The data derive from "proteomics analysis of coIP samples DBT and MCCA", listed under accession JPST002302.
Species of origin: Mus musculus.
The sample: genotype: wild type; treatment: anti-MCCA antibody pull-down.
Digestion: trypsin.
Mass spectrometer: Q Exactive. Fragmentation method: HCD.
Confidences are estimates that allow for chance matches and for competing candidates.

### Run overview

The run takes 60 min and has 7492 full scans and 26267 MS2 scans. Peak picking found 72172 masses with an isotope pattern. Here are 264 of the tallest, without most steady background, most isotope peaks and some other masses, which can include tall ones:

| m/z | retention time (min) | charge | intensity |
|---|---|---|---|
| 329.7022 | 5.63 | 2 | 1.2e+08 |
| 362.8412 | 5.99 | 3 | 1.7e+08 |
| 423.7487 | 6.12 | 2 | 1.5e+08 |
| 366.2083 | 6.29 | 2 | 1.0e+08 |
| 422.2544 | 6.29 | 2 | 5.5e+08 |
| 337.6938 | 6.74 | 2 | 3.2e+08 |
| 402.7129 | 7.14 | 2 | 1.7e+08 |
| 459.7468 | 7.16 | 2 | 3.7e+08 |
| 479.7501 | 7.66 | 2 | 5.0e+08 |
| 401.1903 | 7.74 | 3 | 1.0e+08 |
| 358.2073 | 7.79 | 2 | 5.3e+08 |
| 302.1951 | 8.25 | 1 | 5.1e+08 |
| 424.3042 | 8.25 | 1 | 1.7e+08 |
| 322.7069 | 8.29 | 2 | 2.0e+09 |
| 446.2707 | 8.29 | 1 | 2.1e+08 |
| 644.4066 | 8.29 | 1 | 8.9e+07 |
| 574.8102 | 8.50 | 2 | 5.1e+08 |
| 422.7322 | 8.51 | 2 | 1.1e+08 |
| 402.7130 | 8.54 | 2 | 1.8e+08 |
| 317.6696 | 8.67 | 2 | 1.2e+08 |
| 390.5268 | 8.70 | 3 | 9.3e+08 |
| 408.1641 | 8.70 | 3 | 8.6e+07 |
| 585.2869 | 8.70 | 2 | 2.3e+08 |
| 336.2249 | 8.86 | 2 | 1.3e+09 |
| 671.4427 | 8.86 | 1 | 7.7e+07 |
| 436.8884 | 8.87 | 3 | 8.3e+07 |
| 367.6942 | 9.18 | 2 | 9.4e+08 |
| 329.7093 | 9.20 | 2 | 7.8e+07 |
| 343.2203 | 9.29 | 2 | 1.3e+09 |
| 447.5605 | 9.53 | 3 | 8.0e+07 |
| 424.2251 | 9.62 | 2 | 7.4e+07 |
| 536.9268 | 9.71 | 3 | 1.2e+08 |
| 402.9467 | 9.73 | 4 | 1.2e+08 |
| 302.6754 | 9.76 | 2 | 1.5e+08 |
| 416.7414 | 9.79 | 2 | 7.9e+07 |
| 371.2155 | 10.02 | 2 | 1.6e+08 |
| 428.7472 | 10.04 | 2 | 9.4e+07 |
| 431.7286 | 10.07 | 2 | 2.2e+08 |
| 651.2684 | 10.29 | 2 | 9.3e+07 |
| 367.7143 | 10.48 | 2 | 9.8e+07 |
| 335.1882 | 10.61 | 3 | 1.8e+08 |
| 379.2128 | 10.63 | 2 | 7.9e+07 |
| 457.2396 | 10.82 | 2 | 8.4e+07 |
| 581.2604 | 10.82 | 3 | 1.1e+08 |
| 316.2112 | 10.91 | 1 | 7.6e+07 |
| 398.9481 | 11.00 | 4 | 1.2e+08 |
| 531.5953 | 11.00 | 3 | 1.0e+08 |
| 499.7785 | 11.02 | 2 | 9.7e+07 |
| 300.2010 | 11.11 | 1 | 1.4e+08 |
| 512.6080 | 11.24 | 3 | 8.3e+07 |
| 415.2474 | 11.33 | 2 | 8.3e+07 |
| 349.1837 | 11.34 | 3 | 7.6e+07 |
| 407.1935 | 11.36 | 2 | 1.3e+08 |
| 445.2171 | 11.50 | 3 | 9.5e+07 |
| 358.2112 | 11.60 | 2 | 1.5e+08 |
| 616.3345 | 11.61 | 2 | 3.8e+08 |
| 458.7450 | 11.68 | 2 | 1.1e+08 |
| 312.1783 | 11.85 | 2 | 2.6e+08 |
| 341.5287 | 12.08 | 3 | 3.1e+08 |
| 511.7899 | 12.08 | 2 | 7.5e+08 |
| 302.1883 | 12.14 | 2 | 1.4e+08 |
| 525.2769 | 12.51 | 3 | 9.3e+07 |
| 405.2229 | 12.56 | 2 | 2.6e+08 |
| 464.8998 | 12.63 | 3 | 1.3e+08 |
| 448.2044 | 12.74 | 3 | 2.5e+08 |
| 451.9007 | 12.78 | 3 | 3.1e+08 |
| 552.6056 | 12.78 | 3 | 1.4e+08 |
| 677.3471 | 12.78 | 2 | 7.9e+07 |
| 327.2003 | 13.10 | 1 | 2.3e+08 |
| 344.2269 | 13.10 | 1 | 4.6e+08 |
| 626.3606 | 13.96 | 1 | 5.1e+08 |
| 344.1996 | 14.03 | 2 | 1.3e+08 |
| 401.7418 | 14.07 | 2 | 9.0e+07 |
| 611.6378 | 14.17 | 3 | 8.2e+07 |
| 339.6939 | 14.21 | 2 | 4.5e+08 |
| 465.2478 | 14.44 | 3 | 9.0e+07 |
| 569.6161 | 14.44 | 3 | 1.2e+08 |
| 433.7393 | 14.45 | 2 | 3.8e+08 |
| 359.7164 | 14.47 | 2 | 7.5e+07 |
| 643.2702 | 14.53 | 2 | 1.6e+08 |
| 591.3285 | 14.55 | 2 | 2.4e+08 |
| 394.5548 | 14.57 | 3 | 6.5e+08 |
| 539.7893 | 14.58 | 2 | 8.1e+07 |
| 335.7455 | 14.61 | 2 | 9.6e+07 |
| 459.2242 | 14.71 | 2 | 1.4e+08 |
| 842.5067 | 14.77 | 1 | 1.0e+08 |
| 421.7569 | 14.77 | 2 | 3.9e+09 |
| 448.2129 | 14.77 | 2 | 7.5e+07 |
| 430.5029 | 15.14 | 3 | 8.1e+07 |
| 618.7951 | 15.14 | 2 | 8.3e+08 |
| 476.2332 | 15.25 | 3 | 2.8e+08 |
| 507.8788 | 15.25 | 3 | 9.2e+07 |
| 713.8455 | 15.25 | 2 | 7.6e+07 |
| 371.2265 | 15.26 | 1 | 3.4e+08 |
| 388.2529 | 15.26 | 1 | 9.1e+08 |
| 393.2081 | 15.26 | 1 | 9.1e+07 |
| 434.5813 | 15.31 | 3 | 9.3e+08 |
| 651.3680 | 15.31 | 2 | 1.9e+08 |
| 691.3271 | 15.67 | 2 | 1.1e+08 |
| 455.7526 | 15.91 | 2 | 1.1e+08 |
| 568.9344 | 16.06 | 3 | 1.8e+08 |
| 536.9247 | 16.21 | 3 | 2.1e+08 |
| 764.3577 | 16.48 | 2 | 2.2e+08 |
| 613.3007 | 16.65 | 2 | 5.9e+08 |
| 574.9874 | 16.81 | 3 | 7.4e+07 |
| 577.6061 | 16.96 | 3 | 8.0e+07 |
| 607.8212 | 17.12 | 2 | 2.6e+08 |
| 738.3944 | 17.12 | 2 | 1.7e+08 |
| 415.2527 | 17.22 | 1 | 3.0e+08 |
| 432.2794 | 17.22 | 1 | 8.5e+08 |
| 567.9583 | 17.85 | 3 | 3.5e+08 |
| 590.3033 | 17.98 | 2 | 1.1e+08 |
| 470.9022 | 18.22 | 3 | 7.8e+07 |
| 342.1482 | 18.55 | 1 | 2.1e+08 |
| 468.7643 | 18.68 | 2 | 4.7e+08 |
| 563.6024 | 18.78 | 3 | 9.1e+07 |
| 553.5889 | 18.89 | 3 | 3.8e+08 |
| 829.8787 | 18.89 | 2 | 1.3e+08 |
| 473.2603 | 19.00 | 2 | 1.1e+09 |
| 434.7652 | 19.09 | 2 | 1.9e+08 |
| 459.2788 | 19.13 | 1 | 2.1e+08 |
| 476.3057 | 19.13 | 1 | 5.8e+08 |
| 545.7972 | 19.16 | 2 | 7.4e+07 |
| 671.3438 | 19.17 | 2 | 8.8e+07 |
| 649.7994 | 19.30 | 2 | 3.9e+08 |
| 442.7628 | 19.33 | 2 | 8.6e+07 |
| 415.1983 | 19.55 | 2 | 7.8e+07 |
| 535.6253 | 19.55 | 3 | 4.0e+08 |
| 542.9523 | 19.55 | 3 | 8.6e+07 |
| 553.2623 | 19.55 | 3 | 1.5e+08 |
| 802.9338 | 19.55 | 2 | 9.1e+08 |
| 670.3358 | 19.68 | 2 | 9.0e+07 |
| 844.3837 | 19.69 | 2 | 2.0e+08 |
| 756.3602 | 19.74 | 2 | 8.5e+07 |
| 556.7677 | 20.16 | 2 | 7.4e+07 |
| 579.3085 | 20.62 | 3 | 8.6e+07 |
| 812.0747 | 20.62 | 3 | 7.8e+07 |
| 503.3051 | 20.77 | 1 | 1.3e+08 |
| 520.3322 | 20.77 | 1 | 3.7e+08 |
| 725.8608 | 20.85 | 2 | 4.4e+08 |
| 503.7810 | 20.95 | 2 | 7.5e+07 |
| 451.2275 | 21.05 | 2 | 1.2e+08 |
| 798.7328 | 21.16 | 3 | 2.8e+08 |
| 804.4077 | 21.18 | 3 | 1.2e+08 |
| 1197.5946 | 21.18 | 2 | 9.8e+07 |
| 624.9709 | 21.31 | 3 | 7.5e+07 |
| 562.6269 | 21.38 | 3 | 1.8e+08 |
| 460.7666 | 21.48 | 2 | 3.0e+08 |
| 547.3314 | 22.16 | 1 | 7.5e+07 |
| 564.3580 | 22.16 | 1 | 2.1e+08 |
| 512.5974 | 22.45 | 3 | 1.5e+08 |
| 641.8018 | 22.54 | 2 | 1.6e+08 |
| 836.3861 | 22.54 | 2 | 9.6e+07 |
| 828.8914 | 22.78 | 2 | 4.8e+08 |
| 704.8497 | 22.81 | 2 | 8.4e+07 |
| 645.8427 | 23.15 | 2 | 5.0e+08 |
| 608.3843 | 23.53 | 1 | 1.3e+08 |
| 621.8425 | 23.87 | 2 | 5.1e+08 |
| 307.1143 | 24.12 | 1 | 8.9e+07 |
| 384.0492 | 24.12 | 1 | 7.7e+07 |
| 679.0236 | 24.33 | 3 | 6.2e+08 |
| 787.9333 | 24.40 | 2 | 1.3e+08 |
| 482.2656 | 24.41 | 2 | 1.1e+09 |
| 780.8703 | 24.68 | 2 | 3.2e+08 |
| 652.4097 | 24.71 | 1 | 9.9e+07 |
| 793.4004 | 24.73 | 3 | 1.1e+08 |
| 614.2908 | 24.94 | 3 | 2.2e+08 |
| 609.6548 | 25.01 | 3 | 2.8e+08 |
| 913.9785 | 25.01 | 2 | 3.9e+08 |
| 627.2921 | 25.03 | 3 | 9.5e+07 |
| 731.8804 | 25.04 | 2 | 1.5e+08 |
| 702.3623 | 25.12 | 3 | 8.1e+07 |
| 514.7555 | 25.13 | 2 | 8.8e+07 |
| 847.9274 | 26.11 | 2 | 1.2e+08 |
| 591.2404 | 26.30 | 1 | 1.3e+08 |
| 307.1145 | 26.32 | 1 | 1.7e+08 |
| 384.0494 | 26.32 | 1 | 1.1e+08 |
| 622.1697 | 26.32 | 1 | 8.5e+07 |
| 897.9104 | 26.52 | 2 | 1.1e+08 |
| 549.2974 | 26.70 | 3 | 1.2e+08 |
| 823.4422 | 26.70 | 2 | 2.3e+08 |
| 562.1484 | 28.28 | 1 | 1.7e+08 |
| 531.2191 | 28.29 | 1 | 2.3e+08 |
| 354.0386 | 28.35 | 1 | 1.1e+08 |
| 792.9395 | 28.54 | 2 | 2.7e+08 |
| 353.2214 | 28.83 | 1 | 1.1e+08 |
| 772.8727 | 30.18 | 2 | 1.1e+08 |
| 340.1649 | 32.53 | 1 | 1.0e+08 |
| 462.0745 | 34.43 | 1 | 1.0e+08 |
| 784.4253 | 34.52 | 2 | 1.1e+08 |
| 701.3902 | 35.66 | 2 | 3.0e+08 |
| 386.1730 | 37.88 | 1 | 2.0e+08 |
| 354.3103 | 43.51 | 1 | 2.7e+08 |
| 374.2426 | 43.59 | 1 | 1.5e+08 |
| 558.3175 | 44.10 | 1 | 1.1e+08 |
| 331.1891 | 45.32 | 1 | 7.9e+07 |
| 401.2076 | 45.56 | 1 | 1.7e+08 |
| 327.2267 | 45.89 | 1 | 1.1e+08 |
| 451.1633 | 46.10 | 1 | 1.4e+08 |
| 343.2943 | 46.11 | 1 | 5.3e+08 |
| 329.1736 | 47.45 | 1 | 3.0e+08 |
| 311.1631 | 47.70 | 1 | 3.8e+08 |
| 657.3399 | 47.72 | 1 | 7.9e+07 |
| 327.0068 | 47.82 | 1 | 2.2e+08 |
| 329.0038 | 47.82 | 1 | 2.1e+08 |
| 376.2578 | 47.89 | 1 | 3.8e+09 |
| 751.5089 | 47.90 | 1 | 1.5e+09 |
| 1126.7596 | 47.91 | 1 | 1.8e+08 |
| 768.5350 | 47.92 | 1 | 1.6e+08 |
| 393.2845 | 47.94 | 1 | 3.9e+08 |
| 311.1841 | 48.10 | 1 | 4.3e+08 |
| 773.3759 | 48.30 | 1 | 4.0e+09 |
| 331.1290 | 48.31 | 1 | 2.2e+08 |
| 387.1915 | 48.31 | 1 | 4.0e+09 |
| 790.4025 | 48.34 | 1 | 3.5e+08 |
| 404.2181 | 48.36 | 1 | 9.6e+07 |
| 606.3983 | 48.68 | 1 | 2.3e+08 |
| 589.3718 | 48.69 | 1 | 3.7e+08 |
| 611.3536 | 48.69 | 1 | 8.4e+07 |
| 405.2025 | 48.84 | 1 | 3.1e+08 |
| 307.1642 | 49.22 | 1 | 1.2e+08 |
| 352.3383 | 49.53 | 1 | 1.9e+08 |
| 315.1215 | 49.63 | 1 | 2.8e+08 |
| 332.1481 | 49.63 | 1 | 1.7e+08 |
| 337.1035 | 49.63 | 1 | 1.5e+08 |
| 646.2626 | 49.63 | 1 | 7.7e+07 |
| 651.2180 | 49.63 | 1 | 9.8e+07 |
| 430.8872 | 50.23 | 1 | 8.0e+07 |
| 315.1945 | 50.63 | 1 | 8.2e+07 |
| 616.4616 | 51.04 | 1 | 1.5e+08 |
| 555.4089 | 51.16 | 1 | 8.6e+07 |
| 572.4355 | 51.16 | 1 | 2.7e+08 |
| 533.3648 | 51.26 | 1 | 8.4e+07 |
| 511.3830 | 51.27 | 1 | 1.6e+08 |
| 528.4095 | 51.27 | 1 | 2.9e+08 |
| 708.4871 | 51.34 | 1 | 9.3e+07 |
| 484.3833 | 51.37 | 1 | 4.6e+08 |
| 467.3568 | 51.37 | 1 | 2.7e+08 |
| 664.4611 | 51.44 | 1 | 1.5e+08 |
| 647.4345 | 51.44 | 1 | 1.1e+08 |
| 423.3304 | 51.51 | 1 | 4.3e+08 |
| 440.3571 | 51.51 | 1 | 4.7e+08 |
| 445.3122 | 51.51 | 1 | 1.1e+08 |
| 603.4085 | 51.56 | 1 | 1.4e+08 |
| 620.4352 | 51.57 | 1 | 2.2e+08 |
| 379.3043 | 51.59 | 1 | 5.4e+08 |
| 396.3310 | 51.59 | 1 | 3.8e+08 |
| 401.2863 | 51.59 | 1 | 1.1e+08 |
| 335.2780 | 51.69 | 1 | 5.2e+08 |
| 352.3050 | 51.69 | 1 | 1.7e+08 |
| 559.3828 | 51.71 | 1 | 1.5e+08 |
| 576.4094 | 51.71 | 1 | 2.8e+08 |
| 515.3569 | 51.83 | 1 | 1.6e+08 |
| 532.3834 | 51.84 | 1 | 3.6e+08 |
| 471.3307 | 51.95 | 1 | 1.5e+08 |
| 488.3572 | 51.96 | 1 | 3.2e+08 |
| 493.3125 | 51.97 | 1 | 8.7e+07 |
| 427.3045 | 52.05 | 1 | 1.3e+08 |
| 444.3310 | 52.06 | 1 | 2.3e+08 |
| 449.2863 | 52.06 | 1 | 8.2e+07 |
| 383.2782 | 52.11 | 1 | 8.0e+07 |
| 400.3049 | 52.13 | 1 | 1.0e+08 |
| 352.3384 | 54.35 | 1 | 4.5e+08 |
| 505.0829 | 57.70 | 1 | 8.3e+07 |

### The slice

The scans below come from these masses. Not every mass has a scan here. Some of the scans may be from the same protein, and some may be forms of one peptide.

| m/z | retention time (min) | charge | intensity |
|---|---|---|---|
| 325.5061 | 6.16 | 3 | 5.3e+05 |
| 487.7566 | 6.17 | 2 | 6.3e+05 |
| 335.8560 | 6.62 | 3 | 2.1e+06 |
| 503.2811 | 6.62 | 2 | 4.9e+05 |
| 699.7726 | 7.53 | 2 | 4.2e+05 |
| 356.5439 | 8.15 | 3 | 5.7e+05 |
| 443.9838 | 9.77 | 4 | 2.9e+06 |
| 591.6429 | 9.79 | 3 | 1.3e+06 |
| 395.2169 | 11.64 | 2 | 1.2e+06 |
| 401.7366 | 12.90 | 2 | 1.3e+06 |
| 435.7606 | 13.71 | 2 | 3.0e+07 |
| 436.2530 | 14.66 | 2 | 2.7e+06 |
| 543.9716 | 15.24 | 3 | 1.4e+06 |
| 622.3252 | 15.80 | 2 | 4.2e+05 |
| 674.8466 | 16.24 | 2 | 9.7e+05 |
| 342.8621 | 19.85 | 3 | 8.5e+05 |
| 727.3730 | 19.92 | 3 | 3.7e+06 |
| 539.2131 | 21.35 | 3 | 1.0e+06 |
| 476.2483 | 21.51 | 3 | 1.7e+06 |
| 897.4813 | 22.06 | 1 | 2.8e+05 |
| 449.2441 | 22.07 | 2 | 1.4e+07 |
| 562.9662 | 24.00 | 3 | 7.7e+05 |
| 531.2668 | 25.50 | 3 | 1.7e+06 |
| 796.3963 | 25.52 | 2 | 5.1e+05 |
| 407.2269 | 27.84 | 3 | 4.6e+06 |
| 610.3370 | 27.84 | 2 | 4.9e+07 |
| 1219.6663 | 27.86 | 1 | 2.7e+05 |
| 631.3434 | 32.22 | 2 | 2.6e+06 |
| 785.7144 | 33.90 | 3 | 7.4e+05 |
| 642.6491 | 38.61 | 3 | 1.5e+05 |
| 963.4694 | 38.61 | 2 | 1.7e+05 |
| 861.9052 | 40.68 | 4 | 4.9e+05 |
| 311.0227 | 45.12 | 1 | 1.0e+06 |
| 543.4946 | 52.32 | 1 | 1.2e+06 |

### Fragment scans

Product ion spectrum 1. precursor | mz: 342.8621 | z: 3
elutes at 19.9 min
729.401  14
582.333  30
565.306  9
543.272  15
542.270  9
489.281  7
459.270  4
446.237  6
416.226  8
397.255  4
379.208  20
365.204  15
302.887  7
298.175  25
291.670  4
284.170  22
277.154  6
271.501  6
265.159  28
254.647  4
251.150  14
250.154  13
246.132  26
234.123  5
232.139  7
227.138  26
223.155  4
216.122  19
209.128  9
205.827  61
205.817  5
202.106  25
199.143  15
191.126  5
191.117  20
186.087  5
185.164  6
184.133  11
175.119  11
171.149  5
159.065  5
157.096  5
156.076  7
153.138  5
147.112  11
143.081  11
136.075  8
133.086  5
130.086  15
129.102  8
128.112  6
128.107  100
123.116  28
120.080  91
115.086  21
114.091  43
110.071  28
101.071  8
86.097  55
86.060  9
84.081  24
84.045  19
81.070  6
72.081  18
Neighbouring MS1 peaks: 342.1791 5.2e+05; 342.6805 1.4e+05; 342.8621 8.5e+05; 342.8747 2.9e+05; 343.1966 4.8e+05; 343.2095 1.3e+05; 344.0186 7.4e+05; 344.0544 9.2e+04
Hits: {"(ac)-LAAFGQLHK": 0.80, "something unlisted": 0.20}
Source protein: Interleukin enhancer-binding factor 3 (Ilf3, Q9Z1X4), if the peptide is right
Fragment ions: y1 147.112; y2 284.170; y3 397.255; y5 582.333; y5 2+ 291.670; y6 729.401; y6 2+ 365.204; b2 227.138; b3 298.175; y1-H2O 129.102; y1-NH3 130.086; y4-NH3 2+ 254.647; y5-NH3 565.306; b2-H2O 209.128; a1 128.107; a2 199.143; AA-CO internal 115.086; AA internal 143.081; GQ internal 186.087; LH-CO internal 223.155; LH internal 251.150; QLH internal 379.208; FGQL internal 446.237; imm. Q-NH3 84.045; imm. K-NH3 84.081; imm. L/I 86.097; imm. Q 101.071; imm. H 110.071; imm. F 120.080

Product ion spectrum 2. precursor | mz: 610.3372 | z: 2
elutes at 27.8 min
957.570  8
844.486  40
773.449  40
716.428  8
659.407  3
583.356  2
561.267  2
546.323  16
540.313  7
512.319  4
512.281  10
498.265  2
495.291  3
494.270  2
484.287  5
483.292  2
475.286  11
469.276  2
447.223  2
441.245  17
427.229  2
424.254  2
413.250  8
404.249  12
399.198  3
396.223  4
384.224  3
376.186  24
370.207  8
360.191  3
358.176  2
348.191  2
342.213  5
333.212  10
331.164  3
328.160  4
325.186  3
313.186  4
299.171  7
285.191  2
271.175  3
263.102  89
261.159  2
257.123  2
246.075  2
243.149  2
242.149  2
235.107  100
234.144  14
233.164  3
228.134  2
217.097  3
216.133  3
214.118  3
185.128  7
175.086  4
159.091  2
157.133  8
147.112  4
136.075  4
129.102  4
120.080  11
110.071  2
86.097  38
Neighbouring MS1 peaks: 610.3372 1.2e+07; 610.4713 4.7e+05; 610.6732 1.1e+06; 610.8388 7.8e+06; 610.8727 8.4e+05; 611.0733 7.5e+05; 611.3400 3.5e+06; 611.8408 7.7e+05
Hits: {"DFLAGGIAAAVSK": 0.99}
Source protein: ADP/ATP translocase 1 (Slc25a4, P48962)
Fragment ions: y1 147.112; y2 234.144; y3 333.212; y4 404.249; y5 475.286; y6 546.323; y7 659.407; y8 716.428; y9 773.449; y10 844.486; y11 957.570; b2 263.102; b3 376.186; b4 447.223; b6 561.267; y1-H2O 129.102; y2-H2O 216.133; b3-H2O 358.176; a2 235.107; a3 348.191; LA-CO internal 157.133; LA internal 185.128; AAA internal 214.118; GGI internal 228.134; FL-CO internal 233.164; LAG internal 242.149; FL internal 261.159; LAGG internal 299.171; GIAA internal 313.186; imm. L/I 86.097; imm. F 120.080

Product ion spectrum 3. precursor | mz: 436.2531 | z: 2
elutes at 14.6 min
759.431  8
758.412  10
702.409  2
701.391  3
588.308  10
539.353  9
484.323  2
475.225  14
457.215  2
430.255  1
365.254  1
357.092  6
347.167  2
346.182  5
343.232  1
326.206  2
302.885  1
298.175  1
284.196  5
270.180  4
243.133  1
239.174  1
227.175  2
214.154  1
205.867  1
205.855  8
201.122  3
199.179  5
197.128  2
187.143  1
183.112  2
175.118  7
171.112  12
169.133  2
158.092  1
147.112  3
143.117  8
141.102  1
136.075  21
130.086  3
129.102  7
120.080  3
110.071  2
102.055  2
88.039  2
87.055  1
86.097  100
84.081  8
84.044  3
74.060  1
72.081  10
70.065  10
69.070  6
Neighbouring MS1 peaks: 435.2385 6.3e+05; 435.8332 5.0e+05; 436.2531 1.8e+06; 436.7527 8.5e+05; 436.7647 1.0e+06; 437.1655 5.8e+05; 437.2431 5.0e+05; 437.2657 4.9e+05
Hits: {"IGLIQ(deam)GNR": 0.85, "IGLIQGN(deam)R": 0.15}
Source protein: ATP-dependent 6-phosphofructokinase, muscle type (Pfkm, P47857)
Fragment ions, assuming the first: y1 175.118; y3 346.182; y4 475.225; y5 588.308; y6 701.391; y7 758.412; b2 171.112; b3 284.196; y1-NH3 158.092; y4-H2O 457.215; a2 143.117; LI-CO internal 199.179; LI internal 227.175; IQ(deam) internal 243.133; imm. L/I 86.097; imm. N 87.055

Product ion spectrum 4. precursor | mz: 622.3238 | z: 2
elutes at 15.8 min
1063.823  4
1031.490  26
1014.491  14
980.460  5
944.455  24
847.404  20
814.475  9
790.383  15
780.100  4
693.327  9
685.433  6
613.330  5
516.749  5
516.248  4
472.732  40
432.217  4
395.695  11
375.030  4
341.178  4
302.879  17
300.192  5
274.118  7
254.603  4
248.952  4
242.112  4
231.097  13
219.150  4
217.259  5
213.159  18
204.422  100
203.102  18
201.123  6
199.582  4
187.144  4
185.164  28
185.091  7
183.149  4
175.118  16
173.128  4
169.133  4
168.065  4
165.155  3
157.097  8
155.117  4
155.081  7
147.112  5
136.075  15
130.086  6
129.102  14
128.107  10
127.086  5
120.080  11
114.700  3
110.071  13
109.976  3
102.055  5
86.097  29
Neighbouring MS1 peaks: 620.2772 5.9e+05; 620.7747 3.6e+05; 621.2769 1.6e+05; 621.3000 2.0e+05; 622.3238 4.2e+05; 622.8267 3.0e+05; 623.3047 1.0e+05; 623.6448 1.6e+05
Hits: {"VISPGPNFQER": 0.99}
Source protein: Palmdelphin (Palmd, Q9JHU2)
Fragment ions: y1 175.118; y3 432.217; y5 693.327; y6 790.383; y6 2+ 395.695; y7 847.404; y8 944.455; y8 2+ 472.732; y9 1031.490; y9 2+ 516.248; b2 213.159; b3 300.192; a2 185.164; PG-CO internal 127.086; PG internal 155.081; SP-CO internal 157.097; IS-CO internal 173.128; SP internal 185.091; IS internal 201.123; SPG internal 242.112; imm. L/I 86.097; imm. E 102.055; imm. F 120.080; y9 2+ M+1 516.749

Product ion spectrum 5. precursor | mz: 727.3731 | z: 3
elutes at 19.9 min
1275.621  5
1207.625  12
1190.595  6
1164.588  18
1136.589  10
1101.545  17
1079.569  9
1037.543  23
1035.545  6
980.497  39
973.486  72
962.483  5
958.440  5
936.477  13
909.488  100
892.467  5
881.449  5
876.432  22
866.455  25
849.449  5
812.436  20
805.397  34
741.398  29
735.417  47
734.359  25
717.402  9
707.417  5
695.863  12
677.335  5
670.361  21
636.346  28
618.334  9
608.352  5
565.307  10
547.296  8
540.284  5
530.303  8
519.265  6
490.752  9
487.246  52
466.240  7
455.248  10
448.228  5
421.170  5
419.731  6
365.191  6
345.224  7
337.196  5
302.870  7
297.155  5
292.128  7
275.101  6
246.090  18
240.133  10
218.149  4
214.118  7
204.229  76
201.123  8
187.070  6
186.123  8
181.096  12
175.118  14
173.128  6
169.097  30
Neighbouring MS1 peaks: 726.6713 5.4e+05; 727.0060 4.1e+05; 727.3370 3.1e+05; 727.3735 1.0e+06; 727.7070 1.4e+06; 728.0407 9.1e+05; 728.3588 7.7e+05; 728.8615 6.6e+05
Hits: {"GGLHTVAVMNVGAPAAGM(ox)NAAVR": 0.99}
Source protein: ATP-dependent 6-phosphofructokinase, muscle type (Pfkm, P47857)
Fragment ions: y1 175.118; y3 345.224; y5 530.303; y6 677.335; y7 734.359; y8 805.397; y9 876.432; y10 973.486; y10 2+ 487.246; y12 1101.545; b4 365.191; b5 466.240; b6 565.307; b7 636.346; b8 735.417; b9 866.455; b10 980.497; b10 2+ 490.752; b11 1079.569; b11 2+ 540.284; b12 1136.589; b13 1207.625; y7-CH4SO 670.361; y8-CH4SO 741.398; y9-CH4SO 812.436; y10-CH4SO 909.488; y10-CH4SO 2+ 455.248; y12-CH4SO 1037.543; b5-H2O 448.228; b6-H2O 547.296; b7-H2O 618.334; b8-H2O 717.402; b10-H2O 962.483; b13-NH3 1190.595; a4 337.196; a7 608.352; a8 707.417; AP internal 169.097; TV-CO internal 173.128; NV-CO internal 186.123; TV internal 201.123; NV internal 214.118; APA internal 240.133; MN internal 246.090; GAPA internal 297.155

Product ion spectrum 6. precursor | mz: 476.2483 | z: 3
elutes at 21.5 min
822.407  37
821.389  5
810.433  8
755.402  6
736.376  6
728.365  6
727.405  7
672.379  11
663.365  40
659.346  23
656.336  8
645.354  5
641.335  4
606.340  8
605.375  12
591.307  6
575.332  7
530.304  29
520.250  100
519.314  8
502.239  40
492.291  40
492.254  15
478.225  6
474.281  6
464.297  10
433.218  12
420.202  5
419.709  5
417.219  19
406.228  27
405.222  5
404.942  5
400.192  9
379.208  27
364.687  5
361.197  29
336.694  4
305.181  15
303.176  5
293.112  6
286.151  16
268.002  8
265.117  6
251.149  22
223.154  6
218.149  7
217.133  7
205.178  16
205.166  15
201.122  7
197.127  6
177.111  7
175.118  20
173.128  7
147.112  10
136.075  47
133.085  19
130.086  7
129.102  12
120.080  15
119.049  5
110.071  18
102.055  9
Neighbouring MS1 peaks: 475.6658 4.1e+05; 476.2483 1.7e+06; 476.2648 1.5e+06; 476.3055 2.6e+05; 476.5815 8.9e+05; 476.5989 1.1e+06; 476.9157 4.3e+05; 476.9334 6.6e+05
Hits: {"REFSPFGSITSAK": 0.99}
Source protein: Polyadenylate-binding protein (Pabpc4, Q6PHQ9)
Fragment ions: y1 147.112; y2 218.149; y3 305.181; y4 406.228; y5 519.314; y6 606.340; y7 663.365; y8 810.433; b2 286.151; b3 433.218; b4 520.250; b7 821.389; y1-H2O 129.102; y1-NH3 130.086; y2-NH3 201.122; y7-H2O 645.354; b4-H2O 502.239; a3 405.222; a4 492.254; imm. E 102.055; imm. F 120.080
Likely interfering peptide: HLQIIYEINQR, charge 3, m/z 476.26; its peaks: y1 175.118; b2 251.149; y2 303.176; b3 379.208; y3 417.219; b4 492.291; y4 530.304; b5 605.375; y5 659.346; y6 822.407

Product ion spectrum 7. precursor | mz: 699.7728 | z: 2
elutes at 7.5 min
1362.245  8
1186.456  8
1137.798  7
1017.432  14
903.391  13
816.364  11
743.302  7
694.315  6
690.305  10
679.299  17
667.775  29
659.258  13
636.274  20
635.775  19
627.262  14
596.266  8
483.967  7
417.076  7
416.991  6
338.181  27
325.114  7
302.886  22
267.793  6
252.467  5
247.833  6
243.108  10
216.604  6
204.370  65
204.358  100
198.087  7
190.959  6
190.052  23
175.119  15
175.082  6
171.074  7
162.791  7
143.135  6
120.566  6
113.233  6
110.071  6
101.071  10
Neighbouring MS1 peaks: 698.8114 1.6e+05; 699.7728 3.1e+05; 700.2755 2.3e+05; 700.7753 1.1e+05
Hits: {"(ac)-M(ox)QNSHM(ox)EEYR": 0.90}
Source protein: Pre-mRNA-processing factor 39 (Prpf39, Q8K2Z2)
Fragment ions: y1 175.119; y2 338.181; y4 596.266; y5 743.302; b1 190.052; y5-CH4SO 679.299; y6-CH4SO 816.364; y7-CH4SO 903.391; y8-CH4SO 1017.432; p-CH4SO 2+ 667.775; imm. Q 101.071; imm. H 110.071

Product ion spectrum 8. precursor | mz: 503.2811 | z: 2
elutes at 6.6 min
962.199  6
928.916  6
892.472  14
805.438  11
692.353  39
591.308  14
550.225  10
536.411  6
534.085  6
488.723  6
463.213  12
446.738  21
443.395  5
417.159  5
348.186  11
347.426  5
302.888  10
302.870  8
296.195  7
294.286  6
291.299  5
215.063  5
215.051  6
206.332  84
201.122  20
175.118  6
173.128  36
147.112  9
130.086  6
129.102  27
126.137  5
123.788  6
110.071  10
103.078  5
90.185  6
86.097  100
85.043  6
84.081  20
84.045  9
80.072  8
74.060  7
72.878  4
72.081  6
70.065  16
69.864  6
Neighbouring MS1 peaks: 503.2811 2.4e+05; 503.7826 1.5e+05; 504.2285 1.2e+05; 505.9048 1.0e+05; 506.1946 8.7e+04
Hits: {"LSITKDNSK": 0.99}
Source protein: CP1-10 heavy chain variable region (CP1-10VH, B5UB62)
Fragment ions: y1 147.112; y3 348.186; y4 463.213; y5 591.308; y6 692.353; y7 805.438; y8 892.472; y8 2+ 446.738; b2 201.122; y1-H2O 129.102; y1-NH3 130.086; b3-H2O 296.195; a2 173.128; imm. T 74.060; imm. K-NH3 84.081; imm. L/I 86.097

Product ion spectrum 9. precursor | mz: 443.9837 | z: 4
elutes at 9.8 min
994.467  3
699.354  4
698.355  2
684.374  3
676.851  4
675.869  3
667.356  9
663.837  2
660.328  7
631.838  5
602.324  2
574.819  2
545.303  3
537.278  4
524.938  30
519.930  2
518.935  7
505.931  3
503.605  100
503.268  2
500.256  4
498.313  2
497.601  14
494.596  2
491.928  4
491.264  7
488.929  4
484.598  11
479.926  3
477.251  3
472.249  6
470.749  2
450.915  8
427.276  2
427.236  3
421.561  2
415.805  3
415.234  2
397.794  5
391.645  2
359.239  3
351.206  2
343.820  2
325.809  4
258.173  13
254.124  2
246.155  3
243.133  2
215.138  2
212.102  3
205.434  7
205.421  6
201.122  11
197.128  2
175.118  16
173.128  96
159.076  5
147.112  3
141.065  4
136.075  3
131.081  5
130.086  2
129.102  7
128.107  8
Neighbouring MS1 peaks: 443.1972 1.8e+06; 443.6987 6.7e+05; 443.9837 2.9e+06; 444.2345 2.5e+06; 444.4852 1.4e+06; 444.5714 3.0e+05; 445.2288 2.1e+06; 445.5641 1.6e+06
Hits: {"SIGTANRPM(ox)GAGEALRR": 0.99}
Source protein: Interleukin enhancer-binding factor 3 (Ilf3, Q9Z1X4)
Fragment ions: y1 175.118; y4 2+ 258.173; y6 2+ 351.206; y8 2+ 415.234; y10 2+ 537.278; y13 3+ 472.249; y14 3+ 505.931; y15 3+ 524.938; b2 201.122; y3-NH3 427.276; y4-NH3 498.313; y6-NH3 684.374; y12-NH3 2+ 663.837; y13-NH3 2+ 699.354; a2 173.128

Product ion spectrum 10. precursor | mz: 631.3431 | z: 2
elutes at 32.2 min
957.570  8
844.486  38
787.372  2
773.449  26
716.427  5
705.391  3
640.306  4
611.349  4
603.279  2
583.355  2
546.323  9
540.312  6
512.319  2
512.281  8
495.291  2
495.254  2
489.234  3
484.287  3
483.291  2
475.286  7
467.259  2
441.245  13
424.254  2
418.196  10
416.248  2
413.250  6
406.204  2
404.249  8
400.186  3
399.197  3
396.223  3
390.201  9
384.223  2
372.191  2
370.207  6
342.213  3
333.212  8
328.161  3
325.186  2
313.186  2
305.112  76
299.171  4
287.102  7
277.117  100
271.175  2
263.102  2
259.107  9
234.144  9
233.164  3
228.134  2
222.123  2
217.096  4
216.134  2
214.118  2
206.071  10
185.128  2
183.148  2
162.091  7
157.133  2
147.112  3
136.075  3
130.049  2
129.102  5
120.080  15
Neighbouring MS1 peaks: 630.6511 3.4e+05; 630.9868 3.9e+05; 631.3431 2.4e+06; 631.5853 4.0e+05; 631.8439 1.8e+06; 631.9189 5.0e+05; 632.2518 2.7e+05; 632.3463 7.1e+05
Relative to scan 2, the neutral mass is about 42.01 Da heavier. The peaks in common include scan 2's y3, y4, y5, y6, y8, y9, y10 and y11. Shifted by that mass: that scan's b2 to 305.112, b3 to 418.196, b4 to 489.234, b6 to 603.279.
Hits: {"(ac)-DFLAGGIAAAVSK": 0.80, "something unlisted": 0.20}
Source protein: ADP/ATP translocase 1 (Slc25a4, P48962), if the peptide is right
Fragment ions: y1 147.112; y2 234.144; y3 333.212; y4 404.249; y5 475.286; y6 546.323; y8 716.427; y9 773.449; y10 844.486; y11 957.570; b2 305.112; b3 418.196; b4 489.234; b6 603.279; y1-H2O 129.102; y2-H2O 216.134; b2-H2O 287.102; b3-H2O 400.186; a1 130.049; a2 277.117; a3 390.201; LA-CO internal 157.133; LA internal 185.128; AAA internal 214.118; GGI internal 228.134; LAGG internal 299.171; GIAA internal 313.186; imm. F 120.080

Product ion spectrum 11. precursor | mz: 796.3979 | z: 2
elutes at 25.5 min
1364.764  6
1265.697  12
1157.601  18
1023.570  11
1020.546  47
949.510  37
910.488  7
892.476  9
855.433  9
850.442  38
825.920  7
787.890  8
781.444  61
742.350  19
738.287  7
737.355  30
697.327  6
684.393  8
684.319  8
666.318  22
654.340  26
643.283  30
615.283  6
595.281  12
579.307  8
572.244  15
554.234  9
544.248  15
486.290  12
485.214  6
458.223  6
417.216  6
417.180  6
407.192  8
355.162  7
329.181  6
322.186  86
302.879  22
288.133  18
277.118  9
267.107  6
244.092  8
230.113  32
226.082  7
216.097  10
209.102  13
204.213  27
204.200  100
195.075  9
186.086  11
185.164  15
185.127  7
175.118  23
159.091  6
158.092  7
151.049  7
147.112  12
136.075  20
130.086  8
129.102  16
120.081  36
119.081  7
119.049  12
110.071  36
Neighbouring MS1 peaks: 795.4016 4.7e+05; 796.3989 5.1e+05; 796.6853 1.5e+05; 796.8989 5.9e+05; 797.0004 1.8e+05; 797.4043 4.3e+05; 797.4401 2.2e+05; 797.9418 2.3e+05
Hits: {"GTFEHAVLAAGTDFR": 0.99}
Source protein: Pre-mRNA-processing factor 39 (Prpf39, Q8K2Z2)
Fragment ions: y1 175.118; y2 322.186; y5 595.281; y6 666.318; y7 737.355; y8 850.442; y9 949.510; y10 1020.546; y11 1157.601; y11 2+ 579.307; b5 572.244; b6 643.283; b7 742.350; b8 855.433; y1-NH3 158.092; b3-H2O 288.133; b4-H2O 417.180; b5-H2O 554.234; a5 544.248; a6 615.283; LA internal 185.127; HA internal 209.102; AGT internal 230.113; EH internal 267.107; FE internal 277.118; FEHA internal 485.214; imm. H 110.071; imm. F 120.081

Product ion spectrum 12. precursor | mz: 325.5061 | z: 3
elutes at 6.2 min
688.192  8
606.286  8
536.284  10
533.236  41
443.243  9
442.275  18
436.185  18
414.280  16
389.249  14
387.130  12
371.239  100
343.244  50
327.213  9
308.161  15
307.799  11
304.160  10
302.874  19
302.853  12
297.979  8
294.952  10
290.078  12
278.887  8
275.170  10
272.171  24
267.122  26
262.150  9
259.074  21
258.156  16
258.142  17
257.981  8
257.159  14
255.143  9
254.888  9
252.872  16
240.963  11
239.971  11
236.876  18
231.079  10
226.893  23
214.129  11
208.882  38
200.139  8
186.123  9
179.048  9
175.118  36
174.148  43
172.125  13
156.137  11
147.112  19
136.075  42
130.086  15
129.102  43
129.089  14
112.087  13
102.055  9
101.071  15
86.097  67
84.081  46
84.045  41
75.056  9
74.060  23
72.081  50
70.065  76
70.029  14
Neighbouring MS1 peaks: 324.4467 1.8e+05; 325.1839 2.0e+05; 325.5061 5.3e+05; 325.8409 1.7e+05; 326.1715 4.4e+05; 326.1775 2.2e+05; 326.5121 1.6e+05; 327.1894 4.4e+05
Hits: {"EKGM(ox)AAVPR": 0.95}
Source protein: Glutamate decarboxylase 2 (Gad2, P48320)
Fragment ions: y1 175.118; y2 272.171; y3 371.239; y3 2+ 186.123; y4 442.275; y5 2+ 257.159; b2 258.142; b5 533.236; b5 2+ 267.122; y2-NH3 255.143; a1 102.055; imm. P 70.065; imm. V 72.081; imm. E-H2O 84.045; imm. K-NH3 84.081; imm. R-NH3 112.087

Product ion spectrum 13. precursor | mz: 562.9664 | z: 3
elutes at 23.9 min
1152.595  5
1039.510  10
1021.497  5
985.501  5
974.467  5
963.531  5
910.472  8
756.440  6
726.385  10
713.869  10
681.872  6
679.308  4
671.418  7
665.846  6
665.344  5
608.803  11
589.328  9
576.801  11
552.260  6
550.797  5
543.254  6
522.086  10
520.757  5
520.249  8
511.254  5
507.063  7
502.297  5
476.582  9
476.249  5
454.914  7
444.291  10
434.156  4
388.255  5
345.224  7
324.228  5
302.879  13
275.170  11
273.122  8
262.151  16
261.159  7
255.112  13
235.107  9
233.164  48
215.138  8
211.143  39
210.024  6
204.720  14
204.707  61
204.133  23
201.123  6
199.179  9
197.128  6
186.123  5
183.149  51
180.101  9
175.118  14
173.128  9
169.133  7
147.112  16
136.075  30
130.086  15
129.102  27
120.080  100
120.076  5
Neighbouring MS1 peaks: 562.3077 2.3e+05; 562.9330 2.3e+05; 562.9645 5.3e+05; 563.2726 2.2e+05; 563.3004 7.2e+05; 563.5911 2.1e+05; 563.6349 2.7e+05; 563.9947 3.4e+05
Hits: {"LFPLIQ(deam)TM(ox)HSNLAGK": 0.99}
Source protein: Polyadenylate-binding protein (Pabpc4, Q6PHQ9)
Fragment ions: y1 147.112; y2 204.133; y3 275.170; y4 388.255; y5 502.297; y6 589.328; y7 726.385; y9 974.467; y10 2+ 552.260; y11 2+ 608.803; y12 2+ 665.344; y13 2+ 713.869; y13 3+ 476.249; b2 261.159; y1-H2O 129.102; y1-NH3 130.086; y2-H2O 186.123; y9-CH4SO 910.472; y10-CH4SO 1039.510; y10-H2O 2+ 543.254; y11-CH4SO 1152.595; y11-CH4SO 2+ 576.801; y13-CH4SO 2+ 681.872; a2 233.164; PLI internal 324.228; imm. F 120.080; y13 3+ M+1 476.582; y12 2+ M+1 665.846

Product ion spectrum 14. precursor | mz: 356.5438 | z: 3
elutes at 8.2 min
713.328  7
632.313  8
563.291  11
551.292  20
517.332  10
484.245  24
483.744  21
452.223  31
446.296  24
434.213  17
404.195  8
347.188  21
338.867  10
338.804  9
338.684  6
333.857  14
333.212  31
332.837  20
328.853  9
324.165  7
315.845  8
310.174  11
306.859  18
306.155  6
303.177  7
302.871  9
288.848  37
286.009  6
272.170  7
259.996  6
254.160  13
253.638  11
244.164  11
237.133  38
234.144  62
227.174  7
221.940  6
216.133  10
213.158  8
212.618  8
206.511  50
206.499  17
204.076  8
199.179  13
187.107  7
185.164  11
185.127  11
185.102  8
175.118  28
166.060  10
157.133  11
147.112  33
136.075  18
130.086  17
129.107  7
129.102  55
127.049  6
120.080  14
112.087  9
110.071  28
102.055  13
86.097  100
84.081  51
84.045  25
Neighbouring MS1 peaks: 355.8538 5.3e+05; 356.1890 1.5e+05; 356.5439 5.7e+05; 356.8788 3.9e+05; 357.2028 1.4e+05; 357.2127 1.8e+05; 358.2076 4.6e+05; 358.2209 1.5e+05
Hits: {"VHSQVAIVSK": 0.99}
Source protein: ENH isoform 1e (Pdlim5, D9J302)
Fragment ions: y1 147.112; y2 234.144; y3 333.212; y4 446.296; y5 517.332; b2 237.133; b3 324.165; b4 452.223; b5 551.292; y1-H2O 129.102; y1-NH3 130.086; y2-H2O 216.133; b3-H2O 306.155; b4-H2O 434.213; imm. Q-NH3 84.045; imm. K-NH3 84.081; imm. L/I 86.097; imm. H 110.071

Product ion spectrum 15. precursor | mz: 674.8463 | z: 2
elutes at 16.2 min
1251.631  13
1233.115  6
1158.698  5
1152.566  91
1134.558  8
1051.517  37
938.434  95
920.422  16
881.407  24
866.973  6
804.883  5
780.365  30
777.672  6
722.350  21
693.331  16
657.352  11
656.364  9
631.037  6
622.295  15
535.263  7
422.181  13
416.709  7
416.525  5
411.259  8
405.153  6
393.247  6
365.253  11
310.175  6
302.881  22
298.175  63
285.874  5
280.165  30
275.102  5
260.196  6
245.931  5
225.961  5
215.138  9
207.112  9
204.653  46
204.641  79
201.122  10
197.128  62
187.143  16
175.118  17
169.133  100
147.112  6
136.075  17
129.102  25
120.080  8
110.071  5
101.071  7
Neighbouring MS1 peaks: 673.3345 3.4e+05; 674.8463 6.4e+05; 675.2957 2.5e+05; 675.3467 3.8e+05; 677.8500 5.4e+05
Hits: {"PVTLGTSASISC(cam)R": 0.99}
Source protein: Ig kappa chain V-II region 17S29.1 (P03976)
Fragment ions: y1 175.118; y3 422.181; y4 535.263; y5 622.295; y6 693.331; y7 780.365; y8 881.407; y9 938.434; y10 1051.517; y11 1152.566; y12 1251.631; b2 197.128; b3 298.175; b4 411.259; b7 656.364; y3-NH3 405.153; y9-H2O 920.422; y11-H2O 1134.558; b3-H2O 280.165; b4-H2O 393.247; a2 169.133; TL-CO internal 187.143; VT internal 201.122; TL internal 215.138

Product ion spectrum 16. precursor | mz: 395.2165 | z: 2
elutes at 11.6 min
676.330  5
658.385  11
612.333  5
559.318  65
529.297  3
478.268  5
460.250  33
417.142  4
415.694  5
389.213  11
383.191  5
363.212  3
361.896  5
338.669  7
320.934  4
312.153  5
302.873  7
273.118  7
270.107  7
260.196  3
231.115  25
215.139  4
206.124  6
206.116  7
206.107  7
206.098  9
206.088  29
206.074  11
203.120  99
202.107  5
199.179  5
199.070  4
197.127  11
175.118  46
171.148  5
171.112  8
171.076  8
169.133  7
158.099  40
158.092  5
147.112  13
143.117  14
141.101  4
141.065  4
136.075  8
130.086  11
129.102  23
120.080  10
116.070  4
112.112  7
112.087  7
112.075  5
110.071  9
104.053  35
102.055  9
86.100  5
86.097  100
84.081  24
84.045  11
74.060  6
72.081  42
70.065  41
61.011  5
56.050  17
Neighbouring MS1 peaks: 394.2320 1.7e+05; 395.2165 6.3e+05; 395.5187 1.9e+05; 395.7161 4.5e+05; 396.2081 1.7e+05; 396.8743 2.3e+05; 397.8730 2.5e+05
Hits: {"MVVAVDR": 0.99}
Source protein: Myosin light chain kinase 3 (Mylk3, Q3UIZ8)
Fragment ions: y1 175.118; y3 389.213; y4 460.250; y5 559.318; y6 658.385; b2 231.115; y1-NH3 158.092; y2-NH3 273.118; a2 203.120; imm. V 72.081; imm. M 104.053; imm. R-NH3 112.087

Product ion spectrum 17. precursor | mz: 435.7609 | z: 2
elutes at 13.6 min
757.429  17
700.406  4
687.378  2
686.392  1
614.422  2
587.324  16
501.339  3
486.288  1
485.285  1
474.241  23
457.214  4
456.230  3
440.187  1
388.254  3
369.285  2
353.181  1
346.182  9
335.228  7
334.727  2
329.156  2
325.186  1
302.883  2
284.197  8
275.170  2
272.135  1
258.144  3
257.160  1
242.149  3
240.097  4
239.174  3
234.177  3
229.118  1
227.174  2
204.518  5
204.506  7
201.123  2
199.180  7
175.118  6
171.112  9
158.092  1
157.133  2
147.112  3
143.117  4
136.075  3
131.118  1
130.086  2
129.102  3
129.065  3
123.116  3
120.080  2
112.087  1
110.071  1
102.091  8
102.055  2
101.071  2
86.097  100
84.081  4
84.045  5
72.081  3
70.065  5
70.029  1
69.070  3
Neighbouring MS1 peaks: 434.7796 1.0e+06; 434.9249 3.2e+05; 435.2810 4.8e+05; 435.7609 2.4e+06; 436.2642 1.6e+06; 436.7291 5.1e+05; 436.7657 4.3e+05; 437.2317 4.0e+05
Compared with scan 3, the neutral mass is about 0.98 Da lighter. The peaks in common include that scan's b2, b3, y1 and y3. Moved by the same mass: that scan's y4 to 474.241, y5 to 587.324, y6 to 700.406, y7 to 757.429.
Hits: {"IGLIQGNR": 0.99}
Source protein: ATP-dependent 6-phosphofructokinase, muscle type (Pfkm, P47857)
Fragment ions: y1 175.118; y3 346.182; y4 474.241; y5 587.324; y6 700.406; y7 757.429; b2 171.112; b3 284.197; y1-NH3 158.092; y2-NH3 272.135; y3-NH3 329.156; y4-H2O 456.230; y4-NH3 457.214; a2 143.117; LI-CO internal 199.180; LI internal 227.174; IQ internal 242.149; imm. Q-NH3 84.045; imm. L/I 86.097; imm. Q 101.071; imm. R-NH3 112.087

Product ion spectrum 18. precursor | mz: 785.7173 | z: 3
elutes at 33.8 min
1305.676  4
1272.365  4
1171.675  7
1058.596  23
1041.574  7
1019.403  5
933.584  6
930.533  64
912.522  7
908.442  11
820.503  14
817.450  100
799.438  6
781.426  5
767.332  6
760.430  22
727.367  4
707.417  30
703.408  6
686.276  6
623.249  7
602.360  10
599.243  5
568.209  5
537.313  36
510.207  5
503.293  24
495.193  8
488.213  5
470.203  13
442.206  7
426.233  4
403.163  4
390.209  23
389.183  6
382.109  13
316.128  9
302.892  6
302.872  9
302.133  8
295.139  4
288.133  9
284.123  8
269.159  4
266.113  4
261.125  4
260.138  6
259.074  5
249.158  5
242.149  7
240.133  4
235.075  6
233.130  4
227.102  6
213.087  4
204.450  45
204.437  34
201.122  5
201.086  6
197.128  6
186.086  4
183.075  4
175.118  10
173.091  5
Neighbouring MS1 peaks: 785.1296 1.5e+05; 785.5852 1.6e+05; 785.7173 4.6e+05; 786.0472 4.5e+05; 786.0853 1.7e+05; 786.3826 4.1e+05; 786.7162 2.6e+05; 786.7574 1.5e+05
Hits: {"EATWESVSM(ox)M(ox)LQLGGTVIGSAR": 0.99}
Source protein: ATP-dependent 6-phosphofructokinase, muscle type (Pfkm, P47857)
Fragment ions: y1 175.118; y4 390.209; y5 503.293; y6 602.360; y7 703.408; y8 760.430; y9 817.450; y10 930.533; y11 1058.596; y12 1171.675; b2 201.086; b3 302.133; b4 488.213; y9-H2O 799.438; y10-H2O 912.522; y11-NH3 1041.574; b2-H2O 183.075; b3-H2O 284.123; b4-H2O 470.203; b5-H2O 599.243; b6-H2O 686.276; b9-H2O 1019.403; a2 173.091; TV internal 201.122; M(ox)L-CO internal 233.130; SM(ox) internal 235.075; LQ internal 242.149; TW-CO internal 260.138; M(ox)L internal 261.125; TW internal 288.133; WE internal 316.128; SM(ox)M(ox) internal 382.109; M(ox)LQ internal 389.183; WES internal 403.163; SM(ox)M(ox)L internal 495.193

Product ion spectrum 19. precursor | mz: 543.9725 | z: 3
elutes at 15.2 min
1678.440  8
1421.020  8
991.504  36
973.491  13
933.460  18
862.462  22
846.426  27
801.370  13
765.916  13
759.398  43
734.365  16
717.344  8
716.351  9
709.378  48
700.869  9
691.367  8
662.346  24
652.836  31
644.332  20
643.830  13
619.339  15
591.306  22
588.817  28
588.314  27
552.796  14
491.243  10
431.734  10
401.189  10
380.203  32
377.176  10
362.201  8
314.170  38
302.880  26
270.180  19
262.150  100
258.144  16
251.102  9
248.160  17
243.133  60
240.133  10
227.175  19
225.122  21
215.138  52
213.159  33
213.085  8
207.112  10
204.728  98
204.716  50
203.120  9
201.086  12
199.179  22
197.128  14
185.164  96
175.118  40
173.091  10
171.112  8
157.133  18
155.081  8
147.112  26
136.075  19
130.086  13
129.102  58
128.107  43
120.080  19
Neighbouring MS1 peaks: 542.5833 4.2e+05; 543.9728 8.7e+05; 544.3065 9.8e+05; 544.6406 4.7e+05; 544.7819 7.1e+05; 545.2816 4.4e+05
Hits: {"VLLEAIEKDKENTK": 0.99}
Source protein: Pre-mRNA-processing factor 39 (Prpf39, Q8K2Z2)
Fragment ions: y1 147.112; y2 248.160; y3 362.201; y4 491.243; y5 619.339; y6 734.365; y7 862.462; y7 2+ 431.734; y8 991.504; y9 2+ 552.796; y10 2+ 588.314; y11 2+ 652.836; y12 2+ 709.378; y13 2+ 765.916; b2 213.159; y1-H2O 129.102; y1-NH3 130.086; y3-NH3 2+ 173.091; y6-H2O 716.351; y6-NH3 717.344; y8-H2O 973.491; y11-H2O 2+ 643.830; y12-NH3 2+ 700.869; a2 185.164; LEA internal 314.170; y10 2+ M+1 588.817; y11-H2O 2+ M+1 644.332

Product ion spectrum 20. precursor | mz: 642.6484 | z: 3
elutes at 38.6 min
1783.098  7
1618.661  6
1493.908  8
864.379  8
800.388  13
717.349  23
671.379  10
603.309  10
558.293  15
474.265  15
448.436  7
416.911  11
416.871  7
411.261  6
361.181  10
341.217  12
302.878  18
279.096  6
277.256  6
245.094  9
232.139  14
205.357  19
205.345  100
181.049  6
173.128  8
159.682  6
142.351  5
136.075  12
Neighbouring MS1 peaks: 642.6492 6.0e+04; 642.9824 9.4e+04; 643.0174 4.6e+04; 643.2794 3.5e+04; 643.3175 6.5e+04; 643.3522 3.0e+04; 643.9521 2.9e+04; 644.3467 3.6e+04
Hits: {"M(ox)PSLIIYDIM(ox)NELEGR": 0.99}
Source protein: Small ribosomal subunit protein mS39 (Ptcd3, Q14C51)
Fragment ions: y2 232.139; y3 361.181; y4 474.265; y5 603.309; y6 717.349; y7 864.379; b2 245.094; b5 558.293; b6 671.379; y7-CH4SO 800.388; PSLI internal 411.261; imm. Y 136.075

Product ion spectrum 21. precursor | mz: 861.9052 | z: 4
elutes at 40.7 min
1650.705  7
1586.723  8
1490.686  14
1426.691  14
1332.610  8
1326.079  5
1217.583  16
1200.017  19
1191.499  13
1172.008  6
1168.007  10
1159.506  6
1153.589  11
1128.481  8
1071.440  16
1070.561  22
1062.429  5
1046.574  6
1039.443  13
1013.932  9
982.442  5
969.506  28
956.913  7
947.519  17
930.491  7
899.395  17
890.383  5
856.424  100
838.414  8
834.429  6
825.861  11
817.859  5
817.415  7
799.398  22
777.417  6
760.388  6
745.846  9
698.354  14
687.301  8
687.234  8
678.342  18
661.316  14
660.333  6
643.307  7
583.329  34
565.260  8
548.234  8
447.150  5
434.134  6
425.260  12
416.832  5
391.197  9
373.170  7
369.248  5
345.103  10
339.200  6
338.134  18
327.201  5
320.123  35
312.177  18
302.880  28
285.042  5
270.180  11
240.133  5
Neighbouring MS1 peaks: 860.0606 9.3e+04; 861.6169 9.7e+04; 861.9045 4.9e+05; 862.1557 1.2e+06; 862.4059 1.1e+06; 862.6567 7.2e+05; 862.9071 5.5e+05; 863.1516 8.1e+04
Hits: {"SSYLNIVGLVGSIDNDFC(cam)GTDM(ox)TIGTDSALHR": 0.99}
Source protein: ATP-dependent 6-phosphofructokinase, muscle type (Pfkm, P47857)
Fragment ions: y2 312.177; y3 425.260; y5 583.329; y6 698.354; y7 799.398; y8 856.424; y9 969.506; y10 1070.561; y11 1217.583; y12 1332.610; y14 1490.686; y14 2+ 745.846; y15 1650.705; y15 2+ 825.861; y16 2+ 899.395; y17 2+ 956.913; y18 2+ 1013.932; y19 2+ 1071.440; y22 2+ 1200.017; b3 338.134; b5 565.260; b6 678.342; b7 777.417; b8 834.429; b9 947.519; b10 1046.574; y7-H2O 2+ 391.197; y8-H2O 838.414; y11-CH4SO 1153.589; y14-CH4SO 1426.691; y15-CH4SO 1586.723; y16-H2O 2+ 890.383; y19-CH4SO 2+ 1039.443; y19-H2O 2+ 1062.429; y22-CH4SO 2+ 1168.007; y22-NH3 2+ 1191.499; y25-NH3 2+ 1326.079; b3-H2O 320.123; b5-NH3 548.234; b6-H2O 660.333; b6-NH3 661.316; b7-NH3 760.388; b8-NH3 817.415; b9-NH3 930.491; IVG internal 270.180; NIV internal 327.201; DND internal 345.103; VGLV internal 369.248; GSID internal 373.170; C(cam)GTD internal 434.134

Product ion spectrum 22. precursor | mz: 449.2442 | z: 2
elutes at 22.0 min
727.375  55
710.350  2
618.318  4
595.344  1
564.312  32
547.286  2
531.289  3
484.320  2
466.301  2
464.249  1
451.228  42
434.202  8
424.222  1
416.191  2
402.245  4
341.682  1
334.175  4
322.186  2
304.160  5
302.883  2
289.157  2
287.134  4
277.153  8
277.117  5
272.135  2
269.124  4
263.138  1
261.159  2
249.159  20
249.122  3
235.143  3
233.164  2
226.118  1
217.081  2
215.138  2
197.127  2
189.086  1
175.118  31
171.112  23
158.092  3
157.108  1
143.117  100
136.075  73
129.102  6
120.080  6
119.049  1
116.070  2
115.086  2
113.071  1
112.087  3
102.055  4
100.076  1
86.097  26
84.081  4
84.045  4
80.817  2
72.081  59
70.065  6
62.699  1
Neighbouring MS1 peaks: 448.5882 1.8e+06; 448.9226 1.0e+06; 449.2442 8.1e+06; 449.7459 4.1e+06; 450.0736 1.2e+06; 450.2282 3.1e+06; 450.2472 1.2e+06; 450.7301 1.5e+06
Hits: {"IGYLEFR": 0.95}
Source protein: Lipocalin 16 (Gm39773, W8R375)
Fragment ions: y1 175.118; y2 322.186; y3 451.228; y4 564.312; y5 727.375; b2 171.112; b3 334.175; y1-H2O 157.108; y1-NH3 158.092; y3-NH3 434.202; y4-NH3 547.286; y5-NH3 710.350; a2 143.117; EF-CO internal 249.122; YL-CO internal 249.159; EF internal 277.117; YL internal 277.153; imm. E-H2O 84.045; imm. L/I 86.097; imm. E 102.055; imm. R-NH3 112.087; imm. F 120.080; imm. Y 136.075

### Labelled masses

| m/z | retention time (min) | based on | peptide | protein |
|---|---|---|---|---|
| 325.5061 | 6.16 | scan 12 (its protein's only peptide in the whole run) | EKGM(ox)AAVPR | Gad2 (rests on one peptide) |
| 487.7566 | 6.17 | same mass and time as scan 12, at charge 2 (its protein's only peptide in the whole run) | EKGM(ox)AAVPR | Gad2 (rests on one peptide) |
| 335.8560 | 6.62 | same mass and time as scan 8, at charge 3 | LSITKDNSK | CP1-10VH |
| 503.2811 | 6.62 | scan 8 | LSITKDNSK | CP1-10VH |
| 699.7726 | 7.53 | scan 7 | (ac)-M(ox)QNSHM(ox)EEYR | Prpf39 |
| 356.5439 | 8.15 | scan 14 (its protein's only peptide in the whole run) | VHSQVAIVSK | Pdlim5 (rests on one peptide) |
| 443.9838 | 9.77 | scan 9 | SIGTANRPM(ox)GAGEALRR | Ilf3 |
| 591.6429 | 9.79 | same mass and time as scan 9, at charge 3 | SIGTANRPM(ox)GAGEALRR | Ilf3 |
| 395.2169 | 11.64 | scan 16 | MVVAVDR | Mylk3 |
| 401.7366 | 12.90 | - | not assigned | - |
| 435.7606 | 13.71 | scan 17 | IGLIQGNR | Pfkm |
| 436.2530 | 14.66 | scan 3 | IGLIQ(deam)GNR (site uncertain) | Pfkm |
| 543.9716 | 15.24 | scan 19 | VLLEAIEKDKENTK | Prpf39 |
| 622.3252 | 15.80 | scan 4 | VISPGPNFQER | Palmd |
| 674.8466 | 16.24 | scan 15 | PVTLGTSASISC(cam)R | Ig kappa chain V-II region 17S29.1 (P03976) |
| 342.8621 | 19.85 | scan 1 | (ac)-LAAFGQLHK (uncertain) | Ilf3, if the peptide is right |
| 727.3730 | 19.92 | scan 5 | GGLHTVAVMNVGAPAAGM(ox)NAAVR | Pfkm |
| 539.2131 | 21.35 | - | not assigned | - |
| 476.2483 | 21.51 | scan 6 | REFSPFGSITSAK | Pabpc4 |
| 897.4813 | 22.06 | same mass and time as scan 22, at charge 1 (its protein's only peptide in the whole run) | IGYLEFR | Lipocalin 16 (W8R375) (rests on one peptide) |
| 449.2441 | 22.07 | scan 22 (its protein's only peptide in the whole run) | IGYLEFR | Lipocalin 16 (W8R375) (rests on one peptide) |
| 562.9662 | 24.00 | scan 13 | LFPLIQ(deam)TM(ox)HSNLAGK | Pabpc4 |
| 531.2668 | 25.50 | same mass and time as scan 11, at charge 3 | GTFEHAVLAAGTDFR | Prpf39 |
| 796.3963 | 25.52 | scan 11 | GTFEHAVLAAGTDFR | Prpf39 |
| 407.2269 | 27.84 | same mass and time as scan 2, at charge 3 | DFLAGGIAAAVSK | Slc25a4 |
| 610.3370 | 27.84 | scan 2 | DFLAGGIAAAVSK | Slc25a4 |
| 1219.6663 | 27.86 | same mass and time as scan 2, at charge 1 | DFLAGGIAAAVSK | Slc25a4 |
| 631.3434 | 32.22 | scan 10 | (ac)-DFLAGGIAAAVSK (uncertain) | Slc25a4, if the peptide is right |
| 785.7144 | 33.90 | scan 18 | EATWESVSM(ox)M(ox)LQLGGTVIGSAR | Pfkm |
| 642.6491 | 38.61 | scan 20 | M(ox)PSLIIYDIM(ox)NELEGR | Ptcd3 |
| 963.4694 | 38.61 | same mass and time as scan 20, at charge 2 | M(ox)PSLIIYDIM(ox)NELEGR | Ptcd3 |
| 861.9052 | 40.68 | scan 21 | SSYLNIVGLVGSIDNDFC(cam)GTDM(ox)TIGTDSALHR | Pfkm |
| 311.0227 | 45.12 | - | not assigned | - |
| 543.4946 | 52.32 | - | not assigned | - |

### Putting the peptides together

- Scans 3, 5, 17, 18 and 21: 4 peptides of ATP-dependent 6-phosphofructokinase, muscle type (Pfkm, P47857). These scans cover residues 67-88, 153-184, 398-420 and 425-432 of its 780 residues.
- Scans 6 and 13: 2 peptides of Polyadenylate-binding protein (Pabpc4, Q6PHQ9). These scans cover residues 312-324 and 591-605 of its 660 residues.
- Scans 7, 11 and 19: 3 peptides of Pre-mRNA-processing factor 39 (Prpf39, Q8K2Z2). These scans cover residues 1-10, 188-202 and 513-526 of its 665 residues.